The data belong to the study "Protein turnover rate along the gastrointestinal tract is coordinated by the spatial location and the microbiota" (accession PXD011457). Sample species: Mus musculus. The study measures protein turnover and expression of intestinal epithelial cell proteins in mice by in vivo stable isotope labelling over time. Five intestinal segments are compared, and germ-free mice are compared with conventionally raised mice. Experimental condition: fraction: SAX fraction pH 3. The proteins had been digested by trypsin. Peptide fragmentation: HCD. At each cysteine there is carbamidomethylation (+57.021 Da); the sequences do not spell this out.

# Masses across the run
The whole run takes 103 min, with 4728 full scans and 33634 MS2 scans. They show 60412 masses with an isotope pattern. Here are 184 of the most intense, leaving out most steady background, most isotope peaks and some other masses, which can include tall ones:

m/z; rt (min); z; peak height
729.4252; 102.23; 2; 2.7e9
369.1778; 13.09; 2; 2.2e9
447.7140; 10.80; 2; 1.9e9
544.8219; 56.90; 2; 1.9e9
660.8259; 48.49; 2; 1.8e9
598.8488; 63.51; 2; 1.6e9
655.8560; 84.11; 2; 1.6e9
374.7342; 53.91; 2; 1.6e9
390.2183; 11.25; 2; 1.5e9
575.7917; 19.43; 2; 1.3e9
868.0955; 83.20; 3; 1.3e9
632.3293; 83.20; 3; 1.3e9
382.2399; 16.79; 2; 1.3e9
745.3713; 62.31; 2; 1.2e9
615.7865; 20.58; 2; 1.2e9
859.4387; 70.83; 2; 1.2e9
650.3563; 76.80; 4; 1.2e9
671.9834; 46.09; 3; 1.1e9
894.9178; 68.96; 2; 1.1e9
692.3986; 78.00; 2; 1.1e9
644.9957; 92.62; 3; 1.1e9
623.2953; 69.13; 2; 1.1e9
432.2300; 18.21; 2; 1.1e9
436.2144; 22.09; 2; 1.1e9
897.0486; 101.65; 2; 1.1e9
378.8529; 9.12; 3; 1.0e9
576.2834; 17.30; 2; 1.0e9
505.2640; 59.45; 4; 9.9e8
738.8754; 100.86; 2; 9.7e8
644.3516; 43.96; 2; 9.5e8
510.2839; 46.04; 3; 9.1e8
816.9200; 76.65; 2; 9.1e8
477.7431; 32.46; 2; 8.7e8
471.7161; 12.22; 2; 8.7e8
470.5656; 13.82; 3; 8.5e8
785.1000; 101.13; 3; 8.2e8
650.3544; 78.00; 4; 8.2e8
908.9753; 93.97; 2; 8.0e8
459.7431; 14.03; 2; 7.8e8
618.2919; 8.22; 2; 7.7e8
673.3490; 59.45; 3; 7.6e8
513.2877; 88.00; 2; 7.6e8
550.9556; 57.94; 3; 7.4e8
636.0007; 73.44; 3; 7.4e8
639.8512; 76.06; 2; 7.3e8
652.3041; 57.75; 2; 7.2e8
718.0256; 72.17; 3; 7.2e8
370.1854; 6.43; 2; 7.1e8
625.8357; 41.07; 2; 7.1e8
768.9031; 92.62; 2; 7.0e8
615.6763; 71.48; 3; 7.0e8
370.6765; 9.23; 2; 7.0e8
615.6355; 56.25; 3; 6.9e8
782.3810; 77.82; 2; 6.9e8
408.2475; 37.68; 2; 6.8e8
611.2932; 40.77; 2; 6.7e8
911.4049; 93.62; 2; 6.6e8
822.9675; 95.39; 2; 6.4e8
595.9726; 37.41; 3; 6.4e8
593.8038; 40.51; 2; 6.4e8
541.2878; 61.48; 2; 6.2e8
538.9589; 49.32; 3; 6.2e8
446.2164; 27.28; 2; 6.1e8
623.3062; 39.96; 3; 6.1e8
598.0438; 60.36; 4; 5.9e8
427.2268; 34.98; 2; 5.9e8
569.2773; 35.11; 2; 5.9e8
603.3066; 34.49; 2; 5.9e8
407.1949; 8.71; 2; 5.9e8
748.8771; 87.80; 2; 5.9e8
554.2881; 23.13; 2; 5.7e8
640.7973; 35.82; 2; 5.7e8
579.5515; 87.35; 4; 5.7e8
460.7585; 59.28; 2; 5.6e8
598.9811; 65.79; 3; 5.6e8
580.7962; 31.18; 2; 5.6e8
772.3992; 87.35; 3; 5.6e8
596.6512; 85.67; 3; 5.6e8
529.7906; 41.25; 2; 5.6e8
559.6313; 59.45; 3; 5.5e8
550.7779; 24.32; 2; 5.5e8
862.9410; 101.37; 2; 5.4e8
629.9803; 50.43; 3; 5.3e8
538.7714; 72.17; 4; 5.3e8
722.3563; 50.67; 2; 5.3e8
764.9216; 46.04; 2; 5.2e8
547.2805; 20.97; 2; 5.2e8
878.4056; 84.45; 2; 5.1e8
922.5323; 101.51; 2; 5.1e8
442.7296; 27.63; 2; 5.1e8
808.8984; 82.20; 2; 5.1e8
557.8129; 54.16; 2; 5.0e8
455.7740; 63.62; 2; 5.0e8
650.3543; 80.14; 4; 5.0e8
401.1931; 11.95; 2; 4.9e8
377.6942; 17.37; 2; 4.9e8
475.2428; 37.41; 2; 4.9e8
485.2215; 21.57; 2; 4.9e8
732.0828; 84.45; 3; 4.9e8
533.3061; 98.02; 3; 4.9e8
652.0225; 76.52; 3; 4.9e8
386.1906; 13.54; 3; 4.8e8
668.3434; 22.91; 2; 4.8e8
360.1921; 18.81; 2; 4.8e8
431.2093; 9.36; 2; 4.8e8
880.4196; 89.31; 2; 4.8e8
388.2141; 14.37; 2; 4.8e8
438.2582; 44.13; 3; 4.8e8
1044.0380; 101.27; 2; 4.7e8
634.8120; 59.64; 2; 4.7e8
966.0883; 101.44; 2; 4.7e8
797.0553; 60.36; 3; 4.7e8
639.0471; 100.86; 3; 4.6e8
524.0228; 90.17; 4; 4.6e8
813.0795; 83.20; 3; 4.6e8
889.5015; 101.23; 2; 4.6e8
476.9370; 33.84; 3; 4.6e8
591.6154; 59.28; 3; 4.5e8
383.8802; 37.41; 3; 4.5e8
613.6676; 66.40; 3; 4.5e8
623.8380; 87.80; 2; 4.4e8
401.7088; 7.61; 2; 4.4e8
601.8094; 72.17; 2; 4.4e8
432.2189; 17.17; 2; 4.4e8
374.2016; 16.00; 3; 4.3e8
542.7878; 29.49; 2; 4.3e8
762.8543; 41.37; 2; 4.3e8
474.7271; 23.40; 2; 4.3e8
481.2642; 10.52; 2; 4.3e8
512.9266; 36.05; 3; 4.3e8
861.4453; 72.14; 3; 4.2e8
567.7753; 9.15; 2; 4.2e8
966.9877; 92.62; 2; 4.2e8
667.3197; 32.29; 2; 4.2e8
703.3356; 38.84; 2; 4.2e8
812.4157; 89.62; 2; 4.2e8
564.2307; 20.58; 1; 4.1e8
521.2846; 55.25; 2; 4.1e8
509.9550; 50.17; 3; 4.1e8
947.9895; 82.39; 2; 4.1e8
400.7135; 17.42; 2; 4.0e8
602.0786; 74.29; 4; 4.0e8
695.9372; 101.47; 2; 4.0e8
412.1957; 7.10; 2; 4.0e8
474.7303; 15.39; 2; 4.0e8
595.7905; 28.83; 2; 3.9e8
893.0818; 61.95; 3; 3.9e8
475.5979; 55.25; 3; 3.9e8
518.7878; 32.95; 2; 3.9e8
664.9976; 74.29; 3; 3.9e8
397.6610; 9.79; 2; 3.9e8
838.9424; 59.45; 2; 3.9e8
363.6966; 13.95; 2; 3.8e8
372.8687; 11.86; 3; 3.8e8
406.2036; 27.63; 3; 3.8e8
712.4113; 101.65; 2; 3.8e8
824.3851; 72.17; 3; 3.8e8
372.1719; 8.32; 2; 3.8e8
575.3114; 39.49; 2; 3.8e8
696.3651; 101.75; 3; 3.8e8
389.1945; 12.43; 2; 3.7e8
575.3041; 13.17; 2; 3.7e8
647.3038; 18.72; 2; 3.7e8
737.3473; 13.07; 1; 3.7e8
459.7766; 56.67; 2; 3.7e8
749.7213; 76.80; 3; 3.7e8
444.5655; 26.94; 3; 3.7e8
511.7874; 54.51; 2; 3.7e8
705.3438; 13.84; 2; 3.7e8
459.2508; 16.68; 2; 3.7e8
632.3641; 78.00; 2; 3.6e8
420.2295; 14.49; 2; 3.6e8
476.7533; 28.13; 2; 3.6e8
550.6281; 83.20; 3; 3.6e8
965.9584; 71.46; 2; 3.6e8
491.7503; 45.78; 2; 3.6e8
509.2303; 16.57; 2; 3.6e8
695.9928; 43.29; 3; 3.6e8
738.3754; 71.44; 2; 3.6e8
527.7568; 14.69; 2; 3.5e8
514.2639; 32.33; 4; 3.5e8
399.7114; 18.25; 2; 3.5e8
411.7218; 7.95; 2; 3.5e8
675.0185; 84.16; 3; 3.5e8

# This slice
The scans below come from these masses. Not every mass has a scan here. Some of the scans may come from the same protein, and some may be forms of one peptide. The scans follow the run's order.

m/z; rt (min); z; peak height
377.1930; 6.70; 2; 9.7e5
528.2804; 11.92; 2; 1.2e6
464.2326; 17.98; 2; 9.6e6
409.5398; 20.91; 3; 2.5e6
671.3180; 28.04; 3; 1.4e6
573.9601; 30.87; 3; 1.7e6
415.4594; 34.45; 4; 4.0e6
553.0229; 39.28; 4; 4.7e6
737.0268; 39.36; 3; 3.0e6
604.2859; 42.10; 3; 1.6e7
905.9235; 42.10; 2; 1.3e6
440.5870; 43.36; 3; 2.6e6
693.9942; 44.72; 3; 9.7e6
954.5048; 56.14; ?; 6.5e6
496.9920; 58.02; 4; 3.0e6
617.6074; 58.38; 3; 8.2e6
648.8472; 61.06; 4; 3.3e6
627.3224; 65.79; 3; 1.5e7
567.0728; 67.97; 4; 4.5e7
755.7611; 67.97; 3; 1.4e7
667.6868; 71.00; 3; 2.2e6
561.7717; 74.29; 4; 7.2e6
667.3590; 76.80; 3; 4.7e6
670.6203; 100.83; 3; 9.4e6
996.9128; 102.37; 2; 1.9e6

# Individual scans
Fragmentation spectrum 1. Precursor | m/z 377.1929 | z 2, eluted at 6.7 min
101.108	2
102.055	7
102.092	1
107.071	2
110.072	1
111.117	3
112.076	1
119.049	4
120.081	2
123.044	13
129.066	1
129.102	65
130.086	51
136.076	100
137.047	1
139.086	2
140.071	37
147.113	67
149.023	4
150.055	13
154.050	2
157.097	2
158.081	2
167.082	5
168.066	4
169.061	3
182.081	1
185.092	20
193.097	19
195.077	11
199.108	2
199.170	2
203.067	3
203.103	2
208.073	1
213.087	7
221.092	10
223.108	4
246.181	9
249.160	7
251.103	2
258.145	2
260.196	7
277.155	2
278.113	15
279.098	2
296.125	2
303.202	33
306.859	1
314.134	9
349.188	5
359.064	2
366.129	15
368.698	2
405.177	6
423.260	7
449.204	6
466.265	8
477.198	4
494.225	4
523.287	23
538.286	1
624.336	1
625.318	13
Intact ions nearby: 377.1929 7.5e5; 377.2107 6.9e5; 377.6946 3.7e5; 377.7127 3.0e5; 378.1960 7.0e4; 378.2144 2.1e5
Best hit: ETGYGVK [99%]
Annotated peaks:
101.108 Imm-K
102.055 a1+
129.102 y1-H2O+
130.086 y1-NH3+
136.076 Imm-Y
147.113 y1+
157.097 int GV
193.097 int GY-CO
203.103 a2+
213.087 b2-H2O+
221.092 int GY
246.181 y2+
278.113 int GYG
303.202 y3+
466.265 y4+
523.287 y5+
624.336 y6+

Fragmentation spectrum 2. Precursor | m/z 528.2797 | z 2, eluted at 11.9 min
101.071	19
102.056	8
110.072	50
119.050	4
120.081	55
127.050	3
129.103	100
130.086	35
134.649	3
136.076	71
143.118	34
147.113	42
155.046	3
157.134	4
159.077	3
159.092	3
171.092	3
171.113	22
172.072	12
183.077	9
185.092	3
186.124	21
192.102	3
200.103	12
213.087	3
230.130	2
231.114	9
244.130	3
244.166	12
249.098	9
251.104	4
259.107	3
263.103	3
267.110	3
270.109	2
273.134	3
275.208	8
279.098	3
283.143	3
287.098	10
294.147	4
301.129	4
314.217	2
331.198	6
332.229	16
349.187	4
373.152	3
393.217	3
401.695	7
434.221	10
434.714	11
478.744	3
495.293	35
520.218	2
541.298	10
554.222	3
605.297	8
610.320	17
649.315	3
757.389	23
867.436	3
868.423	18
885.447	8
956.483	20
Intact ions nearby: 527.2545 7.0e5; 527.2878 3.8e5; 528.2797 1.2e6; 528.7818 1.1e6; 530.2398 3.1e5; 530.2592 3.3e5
Best hit: VAQFDYGKK [99%]
Annotated peaks:
101.071 Imm-Q
120.081 Imm-F
129.103 y1-H2O+
130.086 y1-NH3+
136.076 Imm-Y
143.118 a2+
147.113 y1+
171.113 b2+
186.124 int GK
200.103 int AQ
251.104 int DY-CO
263.103 int FD
275.208 y2+
279.098 int DY
314.217 y3-H2O+
332.229 y3+
349.187 int YGK
434.221 y7-H2O++
434.714 y7-NH3++
478.744 y8++
495.293 y4+
554.222 int QFDY
610.320 y5+
757.389 y6+
867.436 y7-H2O+
868.423 y7-NH3+
885.447 y7+
956.483 y8+

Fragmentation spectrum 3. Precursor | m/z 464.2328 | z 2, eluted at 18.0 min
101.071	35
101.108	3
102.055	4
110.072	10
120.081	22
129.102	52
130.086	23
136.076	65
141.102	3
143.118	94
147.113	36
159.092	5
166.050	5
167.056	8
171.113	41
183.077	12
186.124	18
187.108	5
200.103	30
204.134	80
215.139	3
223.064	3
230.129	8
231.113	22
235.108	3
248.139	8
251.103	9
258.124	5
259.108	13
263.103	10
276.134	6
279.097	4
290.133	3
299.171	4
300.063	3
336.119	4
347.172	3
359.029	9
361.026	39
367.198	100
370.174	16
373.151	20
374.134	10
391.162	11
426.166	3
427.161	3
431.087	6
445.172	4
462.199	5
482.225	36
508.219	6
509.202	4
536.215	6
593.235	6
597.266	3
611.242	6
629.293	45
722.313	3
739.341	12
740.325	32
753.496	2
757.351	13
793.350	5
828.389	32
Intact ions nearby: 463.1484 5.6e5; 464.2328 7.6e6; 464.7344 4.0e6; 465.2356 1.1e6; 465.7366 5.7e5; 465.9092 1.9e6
Compared with scan 2, this peptide measures about 128.09 Da lighter. Shared peaks include scan 2's b2+ and y1+. Shifted by that mass: that scan's y3+ to 204.134 (y2+ here), y4+ to 367.198 (y3+ here), y5+ to 482.225 (y4+ here), y6+ to 629.293 (y5+ here), y7+ to 757.351 (y6+ here).
Best hit: VAQFDYGK [99%]
Annotated peaks:
101.071 Imm-Q
101.108 Imm-K
120.081 Imm-F
129.102 y1-H2O+
130.086 y1-NH3+
136.076 Imm-Y
143.118 a2+
147.113 y1+
171.113 b2+
186.124 y2-H2O+
187.108 y2-NH3+
200.103 int AQ
204.134 y2+
235.108 int FD-CO
248.139 int QF-CO
251.103 int DY-CO
263.103 int FD
276.134 int QF
279.097 int DY
299.171 b3+
336.119 int DYG
347.172 int AQF
367.198 y3+
370.174 y6-H2O++
391.162 int QFD
426.166 int FDY
462.199 int AQFD
482.225 y4+
629.293 y5+
739.341 y6-H2O+
740.325 y6-NH3+
757.351 y6+
828.389 y7+

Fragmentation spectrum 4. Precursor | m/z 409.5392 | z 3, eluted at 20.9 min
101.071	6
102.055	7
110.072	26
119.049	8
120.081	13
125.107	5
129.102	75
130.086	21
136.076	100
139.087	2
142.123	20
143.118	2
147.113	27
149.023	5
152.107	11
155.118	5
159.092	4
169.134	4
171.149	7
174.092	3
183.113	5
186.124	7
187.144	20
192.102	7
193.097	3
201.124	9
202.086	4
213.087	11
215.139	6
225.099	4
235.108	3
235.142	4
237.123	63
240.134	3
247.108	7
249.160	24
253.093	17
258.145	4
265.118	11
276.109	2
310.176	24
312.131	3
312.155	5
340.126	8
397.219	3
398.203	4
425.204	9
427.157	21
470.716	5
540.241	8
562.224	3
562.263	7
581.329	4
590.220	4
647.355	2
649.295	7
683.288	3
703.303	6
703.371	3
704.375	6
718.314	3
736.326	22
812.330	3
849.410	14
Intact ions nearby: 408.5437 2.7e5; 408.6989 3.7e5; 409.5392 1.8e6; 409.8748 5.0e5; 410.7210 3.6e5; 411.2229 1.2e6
Best hit: LTYLSSHDYK [99%]
Annotated peaks:
110.072 Imm-H
129.102 y1-H2O+
130.086 y1-NH3+
136.076 Imm-Y
147.113 y1+
187.144 a2+
215.139 b2+
310.176 y2+
312.131 int SSH
340.126 int SHD
425.204 y3+
427.157 int SSHD
562.263 y4+
649.295 y5+
718.314 y6-H2O+
736.326 y6+
849.410 y7+

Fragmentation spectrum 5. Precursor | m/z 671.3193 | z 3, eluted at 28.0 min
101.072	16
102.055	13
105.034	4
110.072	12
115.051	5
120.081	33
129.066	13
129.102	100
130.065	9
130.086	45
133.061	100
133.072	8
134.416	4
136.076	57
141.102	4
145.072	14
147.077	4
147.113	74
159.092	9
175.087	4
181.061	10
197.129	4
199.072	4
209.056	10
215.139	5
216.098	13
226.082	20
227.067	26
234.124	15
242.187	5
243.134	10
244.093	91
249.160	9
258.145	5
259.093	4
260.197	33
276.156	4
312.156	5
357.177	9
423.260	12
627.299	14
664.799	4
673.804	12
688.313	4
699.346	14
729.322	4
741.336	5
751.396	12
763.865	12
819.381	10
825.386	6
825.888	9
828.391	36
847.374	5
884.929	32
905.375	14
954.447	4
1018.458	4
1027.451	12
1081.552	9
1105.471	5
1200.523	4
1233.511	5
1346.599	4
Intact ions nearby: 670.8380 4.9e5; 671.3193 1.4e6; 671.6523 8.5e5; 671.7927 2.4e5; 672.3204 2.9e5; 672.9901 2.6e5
Best hit: DQLEECRKSDAEQYLK [99%]
Annotated peaks:
101.072 Imm-Q
102.055 Imm-E
129.102 y1-H2O+
130.086 y1-NH3+
136.076 Imm-Y
147.113 y1+
215.139 int LE-CO
216.098 a2+
226.082 b2-H2O+
227.067 b2-NH3+
242.187 y2-H2O+
243.134 int LE
244.093 b2+
259.093 int EE
260.197 y2+
357.177 b3+
423.260 y3+
699.346 y11++
751.396 y6+
763.865 y12++
819.381 y13-H2O++
828.391 y13++
884.929 y14++
1081.552 y9+

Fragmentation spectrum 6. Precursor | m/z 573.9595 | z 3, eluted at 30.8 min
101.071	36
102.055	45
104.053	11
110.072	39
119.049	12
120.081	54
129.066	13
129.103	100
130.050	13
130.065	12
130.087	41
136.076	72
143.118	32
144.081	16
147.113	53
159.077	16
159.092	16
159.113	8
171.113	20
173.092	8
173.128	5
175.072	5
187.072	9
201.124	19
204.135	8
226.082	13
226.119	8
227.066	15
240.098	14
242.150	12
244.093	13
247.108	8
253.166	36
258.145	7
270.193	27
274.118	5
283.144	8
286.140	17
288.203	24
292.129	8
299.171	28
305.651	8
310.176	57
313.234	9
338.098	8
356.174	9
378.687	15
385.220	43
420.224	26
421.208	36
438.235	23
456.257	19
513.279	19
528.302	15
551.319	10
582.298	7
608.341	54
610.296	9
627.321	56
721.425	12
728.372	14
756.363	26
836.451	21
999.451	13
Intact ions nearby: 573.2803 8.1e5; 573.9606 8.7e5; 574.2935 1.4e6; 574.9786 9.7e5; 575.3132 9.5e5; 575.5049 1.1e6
Best hit: LRN[Deamidated]AGNEQDLGIQYK [99%]
Annotated peaks:
101.071 Imm-Q
102.055 Imm-E
129.066 int AG
129.103 y1-H2O+
130.087 y1-NH3+
136.076 Imm-Y
143.118 int LG-CO
147.113 y1+
159.077 int N[Deamidated]A-CO
171.113 int LG
187.072 int N[Deamidated]A
226.082 int NE-H2O
242.150 int IQ
244.093 int NE
253.166 b2-NH3+
270.193 b2+
286.140 int DLG
292.129 int QY
299.171 int GIQ
305.651 b6-NH3++
310.176 y2+
378.687 b7++
385.220 b3+
420.224 y3-H2O+
421.208 y3-NH3+
438.235 y3+
456.257 b4+
513.279 b5+
551.319 y4+
608.341 y5+
610.296 b6-NH3+
627.321 b6+
721.425 y6+
728.372 a7+
756.363 b7+
836.451 y7+
999.451 b9+

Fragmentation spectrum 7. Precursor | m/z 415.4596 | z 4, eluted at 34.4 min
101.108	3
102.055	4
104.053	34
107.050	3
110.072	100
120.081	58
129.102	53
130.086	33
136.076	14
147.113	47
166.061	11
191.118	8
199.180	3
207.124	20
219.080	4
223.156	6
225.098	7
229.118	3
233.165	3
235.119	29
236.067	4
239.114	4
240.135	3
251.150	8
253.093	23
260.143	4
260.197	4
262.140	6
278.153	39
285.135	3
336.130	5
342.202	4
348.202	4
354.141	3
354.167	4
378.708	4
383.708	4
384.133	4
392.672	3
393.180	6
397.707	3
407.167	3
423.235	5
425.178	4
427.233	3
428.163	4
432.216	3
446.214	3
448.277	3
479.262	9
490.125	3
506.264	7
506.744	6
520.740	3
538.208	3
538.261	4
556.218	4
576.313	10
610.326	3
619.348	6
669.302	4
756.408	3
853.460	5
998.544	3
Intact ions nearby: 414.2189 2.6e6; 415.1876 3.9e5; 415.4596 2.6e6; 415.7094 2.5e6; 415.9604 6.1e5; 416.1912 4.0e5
Best hit: MDHTAIHPHLLDMK [99%]
Annotated peaks:
101.108 Imm-K
104.053 Imm-M
110.072 Imm-H
129.102 y1-H2O+
130.086 y1-NH3+
147.113 y1+
207.124 int HP-CO
219.080 a2+
223.156 int IH-CO
225.098 int DH-CO
229.118 int LD
235.119 int HP
239.114 int HT
251.150 int IH
253.093 int DH
260.143 y2-H2O+
278.153 y2+
336.130 int DHT-H2O
342.202 int LLD
348.202 int IHP
354.141 int DHT
378.708 y6++
384.133 b3+
393.180 y3+
423.235 int HTAI
425.178 int DHTA
427.233 y7++
479.262 int HLLD
506.264 y4+
520.740 b9++
538.208 b5-H2O+
556.218 b5+
576.313 int PHLLD
619.348 y5+
669.302 b6+
756.408 y6+
853.460 y7+

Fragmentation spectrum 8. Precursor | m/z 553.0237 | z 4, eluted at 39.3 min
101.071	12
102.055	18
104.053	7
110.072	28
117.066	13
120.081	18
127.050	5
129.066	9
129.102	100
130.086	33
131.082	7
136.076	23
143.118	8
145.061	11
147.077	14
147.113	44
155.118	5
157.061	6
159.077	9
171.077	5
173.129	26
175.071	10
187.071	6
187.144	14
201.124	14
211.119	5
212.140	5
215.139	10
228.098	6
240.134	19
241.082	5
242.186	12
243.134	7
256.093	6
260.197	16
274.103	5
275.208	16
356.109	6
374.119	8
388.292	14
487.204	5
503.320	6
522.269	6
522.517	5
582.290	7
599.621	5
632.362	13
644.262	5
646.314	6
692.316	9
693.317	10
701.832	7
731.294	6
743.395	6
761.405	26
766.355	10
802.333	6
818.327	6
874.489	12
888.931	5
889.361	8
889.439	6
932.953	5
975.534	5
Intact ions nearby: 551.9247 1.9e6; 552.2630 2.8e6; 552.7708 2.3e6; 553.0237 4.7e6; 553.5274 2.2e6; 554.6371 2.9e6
Best hit: GSLSSAEDRGDASTLEEDLKK with an M+1 precursor [99%]
Annotated peaks:
102.055 Imm-E
117.066 a2+
127.050 b2-H2O+
129.102 y1-H2O+
130.086 y1-NH3+
145.061 b2+
147.113 y1+
240.134 b3-H2O+
256.093 int DAS-H2O
274.103 int DAS
275.208 y2+
356.109 int EED-H2O
374.119 int EED
388.292 y3+
487.204 int LEED
503.320 y4+
632.362 y5+
743.395 y6-H2O+
761.405 y6+
874.489 y7+
888.931 y16++
889.439 y16++ M+1
975.534 y8+

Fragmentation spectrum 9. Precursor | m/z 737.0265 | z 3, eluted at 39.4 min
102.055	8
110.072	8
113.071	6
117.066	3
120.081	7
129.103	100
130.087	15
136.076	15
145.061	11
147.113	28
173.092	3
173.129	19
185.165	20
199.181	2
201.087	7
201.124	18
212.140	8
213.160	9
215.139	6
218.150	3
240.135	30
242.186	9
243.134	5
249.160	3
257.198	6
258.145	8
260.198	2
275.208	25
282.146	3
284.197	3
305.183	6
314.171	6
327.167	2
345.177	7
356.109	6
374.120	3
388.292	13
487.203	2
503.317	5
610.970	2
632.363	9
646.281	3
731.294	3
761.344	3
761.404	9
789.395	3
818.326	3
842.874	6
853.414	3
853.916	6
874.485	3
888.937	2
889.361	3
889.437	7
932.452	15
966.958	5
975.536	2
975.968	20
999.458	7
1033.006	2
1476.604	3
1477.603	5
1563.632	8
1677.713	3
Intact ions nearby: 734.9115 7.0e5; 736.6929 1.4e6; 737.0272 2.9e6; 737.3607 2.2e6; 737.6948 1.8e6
Best hit: GSLSSAEDRGDASTLEEDLKK with an M+1 precursor [99%]
Annotated peaks:
102.055 Imm-E
117.066 a2+
129.103 y1-H2O+
130.087 y1-NH3+
145.061 b2+
147.113 y1+
240.135 b3-H2O+
257.198 y2-H2O+
258.145 b3+
275.208 y2+
327.167 b4-H2O+
345.177 b4+
356.109 int EED-H2O
374.120 int EED
388.292 y3+
487.203 int LEED
503.317 y4+
632.363 y5+
761.404 y6+
853.414 y15++
853.916 y15++ M+1
874.485 y7+
888.937 y16++
889.437 y16++ M+1
932.452 y17++
966.958 y18-H2O++
975.536 y8+
975.968 y18++

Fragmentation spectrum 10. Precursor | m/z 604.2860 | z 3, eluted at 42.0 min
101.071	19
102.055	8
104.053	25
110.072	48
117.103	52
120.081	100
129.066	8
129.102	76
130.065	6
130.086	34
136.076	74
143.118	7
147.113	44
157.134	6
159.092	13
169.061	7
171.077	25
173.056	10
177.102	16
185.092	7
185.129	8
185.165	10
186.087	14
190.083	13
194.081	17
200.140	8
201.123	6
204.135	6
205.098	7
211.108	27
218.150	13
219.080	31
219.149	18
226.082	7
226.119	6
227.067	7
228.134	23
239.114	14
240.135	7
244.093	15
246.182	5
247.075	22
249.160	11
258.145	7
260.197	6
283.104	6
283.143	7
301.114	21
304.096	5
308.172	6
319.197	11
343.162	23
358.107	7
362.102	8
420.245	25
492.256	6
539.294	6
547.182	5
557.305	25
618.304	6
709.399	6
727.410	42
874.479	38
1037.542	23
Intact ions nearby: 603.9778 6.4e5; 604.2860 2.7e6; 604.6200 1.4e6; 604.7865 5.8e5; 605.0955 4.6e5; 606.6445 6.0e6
Best hit: VQDMDGQYFGLHTTAK [99%]
Annotated peaks:
101.071 Imm-Q
104.053 Imm-M
110.072 Imm-H
120.081 Imm-F
129.102 y1-H2O+
130.086 y1-NH3+
136.076 Imm-Y
147.113 y1+
173.056 int DG
177.102 int FG-CO
186.087 int GQ
200.140 a2+
201.123 y2-NH3+
205.098 int FG
211.108 b2-NH3+
218.150 y2+
219.080 int DM-CO
228.134 b2+
239.114 int HT
244.093 int QD
247.075 int DM
301.114 int DGQ
304.096 int MDG
308.172 int GLH
319.197 y3+
343.162 b3+
362.102 int DMD
420.245 y4+
539.294 y5-H2O+
557.305 y5+
709.399 y7-H2O+
727.410 y7+
874.479 y8+
1037.542 y9+

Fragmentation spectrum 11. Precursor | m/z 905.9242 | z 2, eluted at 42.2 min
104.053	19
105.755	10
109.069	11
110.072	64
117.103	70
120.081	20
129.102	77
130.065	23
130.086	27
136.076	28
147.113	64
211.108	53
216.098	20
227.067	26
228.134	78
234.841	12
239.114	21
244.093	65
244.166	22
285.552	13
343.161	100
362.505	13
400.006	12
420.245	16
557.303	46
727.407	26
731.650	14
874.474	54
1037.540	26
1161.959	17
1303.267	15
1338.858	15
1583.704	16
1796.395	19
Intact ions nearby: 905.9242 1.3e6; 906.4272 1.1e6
Same neutral mass as scan 10, at another charge and at about the same time. Recurring here: scan 10's b2+, b3+, y1+, y4+, y5+, y7+, y8+ and y9+.
Best hit: VQDMDGQYFGLHTTAK [99%]
Annotated peaks:
104.053 Imm-M
110.072 Imm-H
120.081 Imm-F
129.102 y1-H2O+
130.086 y1-NH3+
136.076 Imm-Y
147.113 y1+
211.108 b2-NH3+
216.098 int QD-CO
228.134 b2+
239.114 int HT
244.093 int QD
343.161 b3+
420.245 y4+
557.303 y5+
727.407 y7+
874.474 y8+
1037.540 y9+
1583.704 y14+

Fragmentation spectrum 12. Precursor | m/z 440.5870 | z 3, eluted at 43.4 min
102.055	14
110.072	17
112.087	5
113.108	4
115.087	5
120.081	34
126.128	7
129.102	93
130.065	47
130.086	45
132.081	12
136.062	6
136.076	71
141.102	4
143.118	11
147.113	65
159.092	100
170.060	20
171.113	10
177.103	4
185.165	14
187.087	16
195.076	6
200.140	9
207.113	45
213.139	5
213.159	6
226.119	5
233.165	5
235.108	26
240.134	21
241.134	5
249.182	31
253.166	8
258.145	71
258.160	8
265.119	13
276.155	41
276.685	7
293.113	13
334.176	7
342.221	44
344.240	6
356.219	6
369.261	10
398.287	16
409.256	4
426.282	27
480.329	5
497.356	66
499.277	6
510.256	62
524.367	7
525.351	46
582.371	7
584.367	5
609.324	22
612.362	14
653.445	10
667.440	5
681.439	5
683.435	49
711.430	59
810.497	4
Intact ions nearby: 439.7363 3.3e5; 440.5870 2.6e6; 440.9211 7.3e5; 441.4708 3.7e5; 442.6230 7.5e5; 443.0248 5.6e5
Best hit: VLRGVWVAYEK [99%]
Annotated peaks:
102.055 Imm-E
112.087 Imm-R-NH3
129.102 y1-H2O+
130.086 y1-NH3+
136.076 Imm-Y
143.118 int VA-CO
147.113 y1+
159.092 Imm-W
171.113 int VA
185.165 a2+
207.113 int AY-CO
213.159 b2+
235.108 int AY
258.145 y2-H2O+
265.119 int YE-CO
276.155 y2+
293.113 int YE
334.176 int VAY
356.219 b6++
369.261 b3+
398.287 a4+
409.256 b4-NH3+
426.282 b4+
497.356 a5+
499.277 int RGVW
510.256 y4+
525.351 b5+
609.324 y5+
683.435 a6+
711.430 b6+
810.497 b7+

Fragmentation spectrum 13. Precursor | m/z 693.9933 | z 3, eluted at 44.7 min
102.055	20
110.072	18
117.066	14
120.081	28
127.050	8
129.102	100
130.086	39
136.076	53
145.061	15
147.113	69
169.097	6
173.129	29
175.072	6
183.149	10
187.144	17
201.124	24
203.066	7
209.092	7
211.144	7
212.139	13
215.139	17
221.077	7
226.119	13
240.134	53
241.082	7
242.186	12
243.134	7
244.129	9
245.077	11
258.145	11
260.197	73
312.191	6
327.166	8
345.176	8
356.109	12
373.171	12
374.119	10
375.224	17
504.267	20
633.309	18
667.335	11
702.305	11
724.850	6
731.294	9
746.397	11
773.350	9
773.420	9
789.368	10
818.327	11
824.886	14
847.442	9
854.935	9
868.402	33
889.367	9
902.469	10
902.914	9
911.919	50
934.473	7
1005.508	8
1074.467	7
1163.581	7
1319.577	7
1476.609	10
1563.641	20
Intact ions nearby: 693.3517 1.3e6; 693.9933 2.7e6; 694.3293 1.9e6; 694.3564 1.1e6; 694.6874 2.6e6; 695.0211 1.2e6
Best hit: GSLSSAEDRGDASTLEEDLK [99%]
Annotated peaks:
102.055 Imm-E
117.066 a2+
127.050 b2-H2O+
129.102 y1-H2O+
130.086 y1-NH3+
145.061 b2+
147.113 y1+
173.129 int SL-CO
175.072 int SS
187.144 int TL-CO
201.124 int SL
215.139 int TL
240.134 b3-H2O+
242.186 y2-H2O+
243.134 int LE
245.077 int ED
258.145 b3+
260.197 y2+
327.166 b4-H2O+
345.176 b4+
356.109 int EED-H2O
374.119 int EED
375.224 y3+
504.267 y4+
633.309 y5+
667.335 y12++
724.850 y13++
746.397 y6+
789.368 y14++
824.886 y15++
847.442 y7+
868.402 y16++
902.914 y17-H2O++
911.919 y17++
934.473 y8+
1005.508 y9+

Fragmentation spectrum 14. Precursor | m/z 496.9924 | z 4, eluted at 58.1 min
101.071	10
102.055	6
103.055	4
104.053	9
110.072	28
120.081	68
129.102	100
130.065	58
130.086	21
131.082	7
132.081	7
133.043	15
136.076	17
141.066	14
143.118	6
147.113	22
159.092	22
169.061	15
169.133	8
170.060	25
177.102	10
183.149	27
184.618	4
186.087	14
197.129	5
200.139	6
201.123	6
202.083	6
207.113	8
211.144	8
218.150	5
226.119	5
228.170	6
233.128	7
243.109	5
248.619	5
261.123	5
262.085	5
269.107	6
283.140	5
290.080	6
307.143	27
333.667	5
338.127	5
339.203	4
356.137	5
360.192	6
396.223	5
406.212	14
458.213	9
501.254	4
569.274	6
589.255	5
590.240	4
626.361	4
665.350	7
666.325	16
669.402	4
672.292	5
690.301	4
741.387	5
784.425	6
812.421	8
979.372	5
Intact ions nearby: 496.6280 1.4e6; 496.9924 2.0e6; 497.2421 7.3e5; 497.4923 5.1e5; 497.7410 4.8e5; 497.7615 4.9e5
Best hit: WRDMTCEVKLPYVCK [99%]
Annotated peaks:
102.055 Imm-E
104.053 Imm-M
129.102 y1-H2O+
130.086 y1-NH3+
133.043 Imm-C(cam)
136.076 Imm-Y
147.113 y1+
159.092 Imm-W
307.143 y2+
333.667 y5++
360.192 int PYV
406.212 y3+
458.213 b3+
569.274 y4+
589.255 b4+
666.325 y5+
672.292 b5-H2O+
690.301 b5+
979.372 b7+

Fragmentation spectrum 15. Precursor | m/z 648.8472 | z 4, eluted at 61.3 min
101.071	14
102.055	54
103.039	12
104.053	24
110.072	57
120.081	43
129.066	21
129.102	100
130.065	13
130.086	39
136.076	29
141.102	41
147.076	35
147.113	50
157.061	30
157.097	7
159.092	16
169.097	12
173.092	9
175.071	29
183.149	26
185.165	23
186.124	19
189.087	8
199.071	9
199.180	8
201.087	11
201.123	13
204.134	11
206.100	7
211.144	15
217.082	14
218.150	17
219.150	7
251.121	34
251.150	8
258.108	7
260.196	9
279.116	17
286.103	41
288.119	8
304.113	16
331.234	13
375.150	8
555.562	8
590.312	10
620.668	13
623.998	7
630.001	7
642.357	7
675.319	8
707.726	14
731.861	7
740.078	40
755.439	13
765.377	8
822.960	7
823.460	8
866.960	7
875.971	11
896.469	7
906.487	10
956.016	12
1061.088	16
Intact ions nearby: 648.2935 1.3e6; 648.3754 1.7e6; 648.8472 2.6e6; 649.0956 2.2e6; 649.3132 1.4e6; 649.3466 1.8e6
Best hit: LSVTDDKDM[Oxidation]VLALRNSLIESDLK with an M+1 precursor [45%]; or GDRIISVNSVDLRAASHEQAAAALK [15%]
Annotated peaks (first sequence):
102.055 Imm-E
104.053 Imm-M
129.102 y1-H2O+
130.086 y1-NH3+
147.113 y1+
201.123 b2+
260.196 y2+
630.001 b17+++

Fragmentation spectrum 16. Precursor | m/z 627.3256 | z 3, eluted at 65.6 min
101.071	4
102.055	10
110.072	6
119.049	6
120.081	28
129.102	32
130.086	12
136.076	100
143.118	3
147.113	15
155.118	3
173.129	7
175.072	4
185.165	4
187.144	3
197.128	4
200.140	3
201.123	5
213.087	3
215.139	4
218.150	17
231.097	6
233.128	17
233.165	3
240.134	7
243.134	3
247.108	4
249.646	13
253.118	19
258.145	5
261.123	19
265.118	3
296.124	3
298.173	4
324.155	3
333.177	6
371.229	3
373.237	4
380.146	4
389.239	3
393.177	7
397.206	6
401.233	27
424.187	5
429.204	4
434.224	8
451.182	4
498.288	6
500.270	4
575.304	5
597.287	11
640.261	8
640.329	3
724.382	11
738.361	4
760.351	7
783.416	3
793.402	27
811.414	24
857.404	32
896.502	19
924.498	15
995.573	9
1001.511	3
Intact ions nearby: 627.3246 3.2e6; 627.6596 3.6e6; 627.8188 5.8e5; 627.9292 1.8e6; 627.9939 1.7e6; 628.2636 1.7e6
Best hit: RMLPPESLVPYYTDAK [99%]
Annotated peaks:
102.055 Imm-E
129.102 y1-H2O+
130.086 y1-NH3+
136.076 Imm-Y
147.113 y1+
173.129 int SL-CO
197.128 int VP
200.140 y2-H2O+
201.123 int SL
218.150 y2+
233.128 int PY-CO
247.108 int YT-H2O
249.646 b4++
261.123 int PY
265.118 int YT
298.173 b5++
324.155 int PPE
333.177 y3+
373.237 a3+
380.146 int YTD
397.206 b7-H2O++
401.233 b3+
424.187 int PYY
429.204 y7++
434.224 y4+
451.182 int YTDA
498.288 b4+
597.287 y5+
640.261 int PYYTD
724.382 b6+
760.351 y6+
783.416 a7+
793.402 b7-H2O+
811.414 b7+
857.404 y7+
896.502 a8+
924.498 b8+

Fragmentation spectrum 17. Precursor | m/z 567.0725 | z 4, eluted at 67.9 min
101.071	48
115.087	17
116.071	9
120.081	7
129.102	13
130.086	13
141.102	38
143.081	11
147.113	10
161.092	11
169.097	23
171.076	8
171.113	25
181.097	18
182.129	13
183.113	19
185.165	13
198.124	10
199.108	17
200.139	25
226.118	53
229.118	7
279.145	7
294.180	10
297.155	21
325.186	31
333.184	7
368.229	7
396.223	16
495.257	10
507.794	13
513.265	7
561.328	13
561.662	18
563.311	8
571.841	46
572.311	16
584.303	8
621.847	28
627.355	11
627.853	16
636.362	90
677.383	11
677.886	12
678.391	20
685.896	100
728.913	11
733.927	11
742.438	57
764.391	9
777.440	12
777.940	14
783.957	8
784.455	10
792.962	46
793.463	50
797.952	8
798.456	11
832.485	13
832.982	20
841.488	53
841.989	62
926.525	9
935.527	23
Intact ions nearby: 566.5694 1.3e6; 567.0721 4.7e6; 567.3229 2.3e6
Best hit: APQVSTPTLVEAARNLGRVGTK [90%]
Annotated peaks:
101.071 Imm-Q
115.087 int AA-CO
116.071 y2-NH3++
129.102 y1-H2O+
130.086 y1-NH3+
141.102 a2+
143.081 int AA
147.113 y1+
169.097 b2+
171.113 int LG
181.097 int TP-H2O
198.124 int PQ-CO
199.108 int TP
226.118 int PQ
229.118 int VE
279.145 b3-H2O+
297.155 b3+
325.186 int PQV
368.229 a4+
396.223 b4+
513.265 int PQVST
561.328 y16+++
561.662 y16+++ M+1
571.841 y11++
584.303 b6+
627.355 y12-H2O++
627.853 y12-NH3++
636.362 y12++
677.383 y13-NH3++
677.886 y13-NH3++ M+1
685.896 y13++
733.927 y14-NH3++
742.438 y14++
764.391 b8-H2O+
783.957 y15-H2O++
784.455 y15-NH3++
792.962 y15++
793.463 y15++ M+1
832.485 y16-H2O++
832.982 y16-NH3++
841.488 y16++
841.989 y16++ M+1
926.525 y18-H2O++
935.527 y18++

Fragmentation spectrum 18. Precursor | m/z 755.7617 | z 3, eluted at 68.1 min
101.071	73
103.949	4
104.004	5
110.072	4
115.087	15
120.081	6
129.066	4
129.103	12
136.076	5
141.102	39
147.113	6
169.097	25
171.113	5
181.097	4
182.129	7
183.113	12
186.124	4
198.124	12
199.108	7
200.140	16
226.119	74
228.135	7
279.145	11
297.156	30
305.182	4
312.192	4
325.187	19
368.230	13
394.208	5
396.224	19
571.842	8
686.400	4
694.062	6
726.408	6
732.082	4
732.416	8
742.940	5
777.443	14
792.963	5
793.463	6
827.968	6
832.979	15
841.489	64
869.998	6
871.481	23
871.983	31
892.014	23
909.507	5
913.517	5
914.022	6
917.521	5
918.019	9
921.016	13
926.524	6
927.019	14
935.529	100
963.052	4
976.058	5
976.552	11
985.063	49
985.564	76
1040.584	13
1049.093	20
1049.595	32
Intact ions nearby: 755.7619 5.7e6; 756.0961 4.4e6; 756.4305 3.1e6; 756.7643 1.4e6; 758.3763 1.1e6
The same neutral mass as scan 17, at another charge and at about the same time. Recurring here: that scan's b2+, b3+, b4+, y1+, y11++, y15++, y16++ and y18++.
Best hit: APQVSTPTLVEAARNLGRVGTK [90%]
Annotated peaks:
101.071 Imm-Q
129.103 y1-H2O+
141.102 a2+
147.113 y1+
169.097 b2+
171.113 int LG
181.097 int TP-H2O
198.124 int PQ-CO
199.108 int TP
200.140 int QV-CO
226.119 int PQ
228.135 int QV
279.145 b3-H2O+
297.156 b3+
305.182 y3+
312.192 int PTL
325.187 int PQV
368.230 a4+
396.224 b4+
571.842 y11++
732.082 y21+++
732.416 y21+++ M+1
792.963 y15++
793.463 y15++ M+1
832.979 y16-NH3++
841.489 y16++
892.014 y17++
926.524 y18-H2O++
927.019 y18-NH3++
935.529 y18++
976.058 y19-H2O++
976.552 b10-H2O+
985.063 y19++
985.564 y19++ M+1
1040.584 y20-NH3++
1049.093 y20++
1049.595 y20++ M+1

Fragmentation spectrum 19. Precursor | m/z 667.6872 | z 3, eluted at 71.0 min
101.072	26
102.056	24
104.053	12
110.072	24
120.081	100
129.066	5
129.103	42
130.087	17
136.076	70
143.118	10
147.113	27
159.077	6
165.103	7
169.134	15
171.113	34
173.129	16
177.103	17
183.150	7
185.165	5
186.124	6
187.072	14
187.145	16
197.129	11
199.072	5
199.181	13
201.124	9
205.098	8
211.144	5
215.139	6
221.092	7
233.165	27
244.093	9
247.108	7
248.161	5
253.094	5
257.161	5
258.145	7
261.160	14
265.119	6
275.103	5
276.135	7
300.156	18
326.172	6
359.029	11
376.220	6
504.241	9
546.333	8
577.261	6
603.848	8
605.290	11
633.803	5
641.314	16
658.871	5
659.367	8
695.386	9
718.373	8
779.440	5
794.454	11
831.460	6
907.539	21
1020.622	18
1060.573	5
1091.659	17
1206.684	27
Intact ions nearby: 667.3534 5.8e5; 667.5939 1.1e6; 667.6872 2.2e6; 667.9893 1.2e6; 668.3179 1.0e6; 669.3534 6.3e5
Best hit: LGEYGFQN[Deamidated]AILVRYTQK [99%]
Annotated peaks:
101.072 Imm-Q
102.056 Imm-E
120.081 Imm-F
129.103 y1-H2O+
130.087 y1-NH3+
136.076 Imm-Y
143.118 a2+
147.113 y1+
159.077 int GE-CO
171.113 b2+
177.103 int GF-CO
187.072 int GE
205.098 int GF
221.092 int YG
244.093 int QN[Deamidated]
247.108 int YT-H2O
257.161 y2-H2O+
258.145 y2-NH3+
265.119 int YT
276.135 int FQ
300.156 b3+
376.220 y3+
546.333 y9++
603.848 y10++
658.871 y11-H2O++
659.367 y11-NH3++
695.386 y5+
794.454 y6+
907.539 y7+
1020.622 y8+
1091.659 y9+
1206.684 y10+

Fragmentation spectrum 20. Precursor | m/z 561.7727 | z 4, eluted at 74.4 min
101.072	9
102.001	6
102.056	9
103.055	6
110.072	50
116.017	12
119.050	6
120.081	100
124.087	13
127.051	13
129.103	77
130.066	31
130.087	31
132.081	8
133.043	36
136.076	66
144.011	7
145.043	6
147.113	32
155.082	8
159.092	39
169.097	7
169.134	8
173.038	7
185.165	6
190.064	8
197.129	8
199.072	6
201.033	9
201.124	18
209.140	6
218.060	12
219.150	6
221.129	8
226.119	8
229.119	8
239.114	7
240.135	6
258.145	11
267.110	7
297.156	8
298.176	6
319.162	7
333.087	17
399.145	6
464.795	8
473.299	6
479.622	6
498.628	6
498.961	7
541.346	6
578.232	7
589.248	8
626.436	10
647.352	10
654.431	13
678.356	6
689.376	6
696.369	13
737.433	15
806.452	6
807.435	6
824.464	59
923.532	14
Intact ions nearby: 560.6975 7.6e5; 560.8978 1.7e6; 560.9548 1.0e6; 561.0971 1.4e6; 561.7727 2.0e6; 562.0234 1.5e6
Best hit: CGDLCTHVETFVSSTRFVK with an M+1 precursor [90%]
Annotated peaks:
102.056 Imm-E
110.072 Imm-H
120.081 Imm-F
129.103 y1-H2O+
130.087 y1-NH3+
133.043 a1+
147.113 y1+
190.064 a2+
197.129 y3++
201.124 int DL-CO
218.060 b2+
229.119 int DL
239.114 int TH
333.087 b3+
399.145 int CTH
578.232 b10-H2O++
737.433 y6+
806.452 y7-H2O+
807.435 y7-NH3+
824.464 y7+
923.532 y8+

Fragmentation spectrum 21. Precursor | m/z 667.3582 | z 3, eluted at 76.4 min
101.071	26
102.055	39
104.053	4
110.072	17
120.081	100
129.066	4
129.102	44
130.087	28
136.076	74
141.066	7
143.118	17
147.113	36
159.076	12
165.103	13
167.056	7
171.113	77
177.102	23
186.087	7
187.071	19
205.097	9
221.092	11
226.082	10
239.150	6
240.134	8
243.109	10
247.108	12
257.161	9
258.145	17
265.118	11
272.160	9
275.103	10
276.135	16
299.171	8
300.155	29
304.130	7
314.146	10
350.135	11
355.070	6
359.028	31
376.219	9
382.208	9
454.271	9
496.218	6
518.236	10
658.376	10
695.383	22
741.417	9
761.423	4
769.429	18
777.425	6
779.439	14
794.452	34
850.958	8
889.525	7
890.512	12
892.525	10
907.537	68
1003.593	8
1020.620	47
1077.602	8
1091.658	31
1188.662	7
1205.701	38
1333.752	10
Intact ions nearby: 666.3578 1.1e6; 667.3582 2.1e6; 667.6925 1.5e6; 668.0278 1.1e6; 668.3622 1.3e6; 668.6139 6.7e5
Compared with scan 19, the neutral mass is about 0.99 Da lighter. The peaks in common include that scan's b3+, y1+, y3+, y5+, y6+, y7+, y8+ and y9+. Shifted by that mass: that scan's y10+ to 1205.701.
Best hit: LGEYGFQNAILVRYTQK [99%]
Annotated peaks:
101.071 Imm-Q
102.055 Imm-E
120.081 Imm-F
129.102 y1-H2O+
130.087 y1-NH3+
136.076 Imm-Y
143.118 a2+
147.113 y1+
159.076 int GE-CO
171.113 b2+
177.102 int GF-CO
186.087 int NA
187.071 int GE
205.097 int GF
221.092 int YG
243.109 int QN
247.108 int YT-H2O
257.161 y2-H2O+
258.145 y2-NH3+
265.118 int YT
272.160 a3+
276.135 int FQ
299.171 int NAI
300.155 b3+
314.146 int QNA
350.135 int GEY
376.219 y3+
454.271 y7++
496.218 int YGFQ
658.376 y11-H2O++
695.383 y5+
769.429 y13++
777.425 y6-NH3+
794.452 y6+
850.958 y14++
889.525 y7-H2O+
890.512 y7-NH3+
907.537 y7+
1003.593 y8-NH3+
1020.620 y8+
1091.658 y9+
1205.701 y10+
1333.752 y11+

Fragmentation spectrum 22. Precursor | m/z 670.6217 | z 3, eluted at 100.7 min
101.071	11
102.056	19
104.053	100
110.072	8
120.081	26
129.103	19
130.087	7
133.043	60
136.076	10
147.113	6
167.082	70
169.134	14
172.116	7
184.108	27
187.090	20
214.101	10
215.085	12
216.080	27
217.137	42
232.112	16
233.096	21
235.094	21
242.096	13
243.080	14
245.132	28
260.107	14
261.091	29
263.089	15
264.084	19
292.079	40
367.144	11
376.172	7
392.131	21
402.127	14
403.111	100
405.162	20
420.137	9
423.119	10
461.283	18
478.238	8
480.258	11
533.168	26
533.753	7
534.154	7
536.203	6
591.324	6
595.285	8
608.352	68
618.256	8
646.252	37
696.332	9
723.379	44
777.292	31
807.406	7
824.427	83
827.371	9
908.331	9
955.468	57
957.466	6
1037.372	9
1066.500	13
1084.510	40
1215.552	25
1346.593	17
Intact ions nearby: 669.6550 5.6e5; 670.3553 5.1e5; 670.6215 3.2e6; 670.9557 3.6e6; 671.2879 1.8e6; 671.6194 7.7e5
Best hit: QMCMIMMEMTDFTRGK [99%]
Annotated peaks:
101.071 a1+
102.056 Imm-E
104.053 Imm-M
120.081 Imm-F
129.103 y1-H2O+
130.087 y1-NH3+
133.043 Imm-C(cam)
147.113 y1+
215.085 int MT-H2O
217.137 int MI-CO
232.112 a2+
233.096 int MT
235.094 int MM-CO
242.096 b2-H2O+
243.080 b2-NH3+
245.132 int MI
260.107 b2+
261.091 int ME
263.089 int MM
264.084 int MC-CO
292.079 int MC
376.172 int MIM
392.131 int MME
402.127 b3-H2O+
403.111 b3-NH3+
405.162 int CMI
420.137 b3+
423.119 int MCM
461.283 y4+
478.238 y8++
533.168 b4-H2O+
533.753 y9-H2O++
534.154 b4-NH3+
536.203 int MCMI
591.324 y5-NH3+
608.352 y5+
646.252 b5-H2O+
723.379 y6+
777.292 b6-H2O+
807.406 y7-NH3+
824.427 y7+
908.331 b7-H2O+
955.468 y8+
1037.372 b8-H2O+
1066.500 y9-H2O+
1084.510 y9+
1215.552 y10+
1346.593 y11+

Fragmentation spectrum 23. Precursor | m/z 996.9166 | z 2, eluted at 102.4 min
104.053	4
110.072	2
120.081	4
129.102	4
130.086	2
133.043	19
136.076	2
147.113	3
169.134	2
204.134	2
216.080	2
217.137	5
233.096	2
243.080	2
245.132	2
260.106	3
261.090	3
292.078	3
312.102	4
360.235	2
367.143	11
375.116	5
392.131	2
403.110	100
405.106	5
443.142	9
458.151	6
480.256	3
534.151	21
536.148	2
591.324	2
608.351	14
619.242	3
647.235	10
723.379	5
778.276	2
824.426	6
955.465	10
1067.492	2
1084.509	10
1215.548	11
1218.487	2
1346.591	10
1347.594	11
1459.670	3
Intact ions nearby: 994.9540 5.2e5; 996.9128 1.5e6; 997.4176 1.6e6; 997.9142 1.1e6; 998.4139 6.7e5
Against scan 22, the neutral mass is about 17.02 Da lighter. Shared peaks include that scan's y1+, y5+, y6+, y7+, y8+, y9+, y10+ and y11+. Moved by the same mass: that scan's b2+ to 243.080, b3+ to 403.110.
Best hit: [Gln->pyro-Glu]-QMCMIMMEMTDFTRGK [99%]
Annotated peaks:
104.053 Imm-M
120.081 Imm-F
129.102 y1-H2O+
130.086 y1-NH3+
133.043 Imm-C(cam)
147.113 y1+
204.134 y2+
217.137 int MI-CO
233.096 int MT
243.080 b2+
245.132 int MI
261.090 int ME
292.078 int MC
360.235 y3+
375.116 a3+
392.131 int MME
403.110 b3+
534.151 b4+
591.324 y5-NH3+
608.351 y5+
619.242 a5+
647.235 b5+
723.379 y6+
778.276 b6+
824.426 y7+
955.465 y8+
1067.492 y9-NH3+
1084.509 y9+
1215.548 y10+
1346.591 y11+
1347.594 y11+ M+1
1459.670 y12+

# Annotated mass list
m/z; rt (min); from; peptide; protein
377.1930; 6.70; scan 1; ETGYGVK; Crybg1
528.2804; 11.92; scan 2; VAQFDYGKK; Atad3a
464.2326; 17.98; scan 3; VAQFDYGK; Atad3a
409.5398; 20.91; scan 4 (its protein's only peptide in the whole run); LTYLSSHDYK; Mapkap1 (rests on one peptide)
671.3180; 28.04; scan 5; DQLEECRKSDAEQYLK; Exoc5
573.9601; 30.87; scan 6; LRN[Deamidated]AGNEQDLGIQYK; Ctnna1
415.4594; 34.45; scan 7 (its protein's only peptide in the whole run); MDHTAIHPHLLDMK; Dennd5b (rests on one peptide)
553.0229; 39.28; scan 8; GSLSSAEDRGDASTLEEDLKK with an M+1 precursor; Ddhd2
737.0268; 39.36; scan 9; GSLSSAEDRGDASTLEEDLKK with an M+1 precursor; Ddhd2
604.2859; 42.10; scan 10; VQDMDGQYFGLHTTAK; Dsc2
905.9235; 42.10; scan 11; VQDMDGQYFGLHTTAK; Dsc2
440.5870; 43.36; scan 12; VLRGVWVAYEK; Crybg1
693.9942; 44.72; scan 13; GSLSSAEDRGDASTLEEDLK; Ddhd2
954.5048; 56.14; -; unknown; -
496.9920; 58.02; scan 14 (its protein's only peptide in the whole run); WRDMTCEVKLPYVCK; Reg3b (rests on one peptide)
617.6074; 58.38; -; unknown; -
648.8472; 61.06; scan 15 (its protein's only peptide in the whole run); LSVTDDKDM[Oxidation]VLALRNSLIESDLK with an M+1 precursor (only a guess); Neb, if the peptide is right (rests on one peptide)
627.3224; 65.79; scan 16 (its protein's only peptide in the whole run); RMLPPESLVPYYTDAK; Mrpl15 (rests on one peptide)
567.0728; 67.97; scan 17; APQVSTPTLVEAARNLGRVGTK; Alb
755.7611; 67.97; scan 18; APQVSTPTLVEAARNLGRVGTK; Alb
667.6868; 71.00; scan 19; LGEYGFQN[Deamidated]AILVRYTQK; Alb
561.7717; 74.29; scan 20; CGDLCTHVETFVSSTRFVK with an M+1 precursor; Clpx
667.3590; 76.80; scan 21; LGEYGFQNAILVRYTQK; Alb
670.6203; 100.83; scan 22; QMCMIMMEMTDFTRGK; Ctnna1 (or a close relative)
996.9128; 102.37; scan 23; [Gln->pyro-Glu]-QMCMIMMEMTDFTRGK; Ctnna1 (or a close relative)

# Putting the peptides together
- Scans 1 and 12: 2 peptides of Crystallin beta-gamma domain containing 1 (Crybg1, A0A0G2JG52). These scans cover residues 1612-1622 and 1691-1697 of its 2065 residues.
- Scans 2 and 3: 2 peptides of ATPase family AAA domain-containing protein 3A (Atad3a, Q925I1). These scans cover residues 505-513 of its 591 residues.
- Scans 6, 22 and 23: 2 peptides of Catenin alpha-1 (Ctnna1, P26231). These scans cover residues 164-178 and 718-733 of its 906 residues. 1 of the peptides could also come from a close relative.
- Scans 8, 9 and 13: 2 peptides of Triacylglycerol hydrolase DDHD2 (Ddhd2, Q80Y98). These scans cover residues 376-396 of its 699 residues.
- Scans 17, 18, 19 and 21: 2 peptides of Albumin (Alb, P07724). These scans cover residues 422-460 of its 608 residues.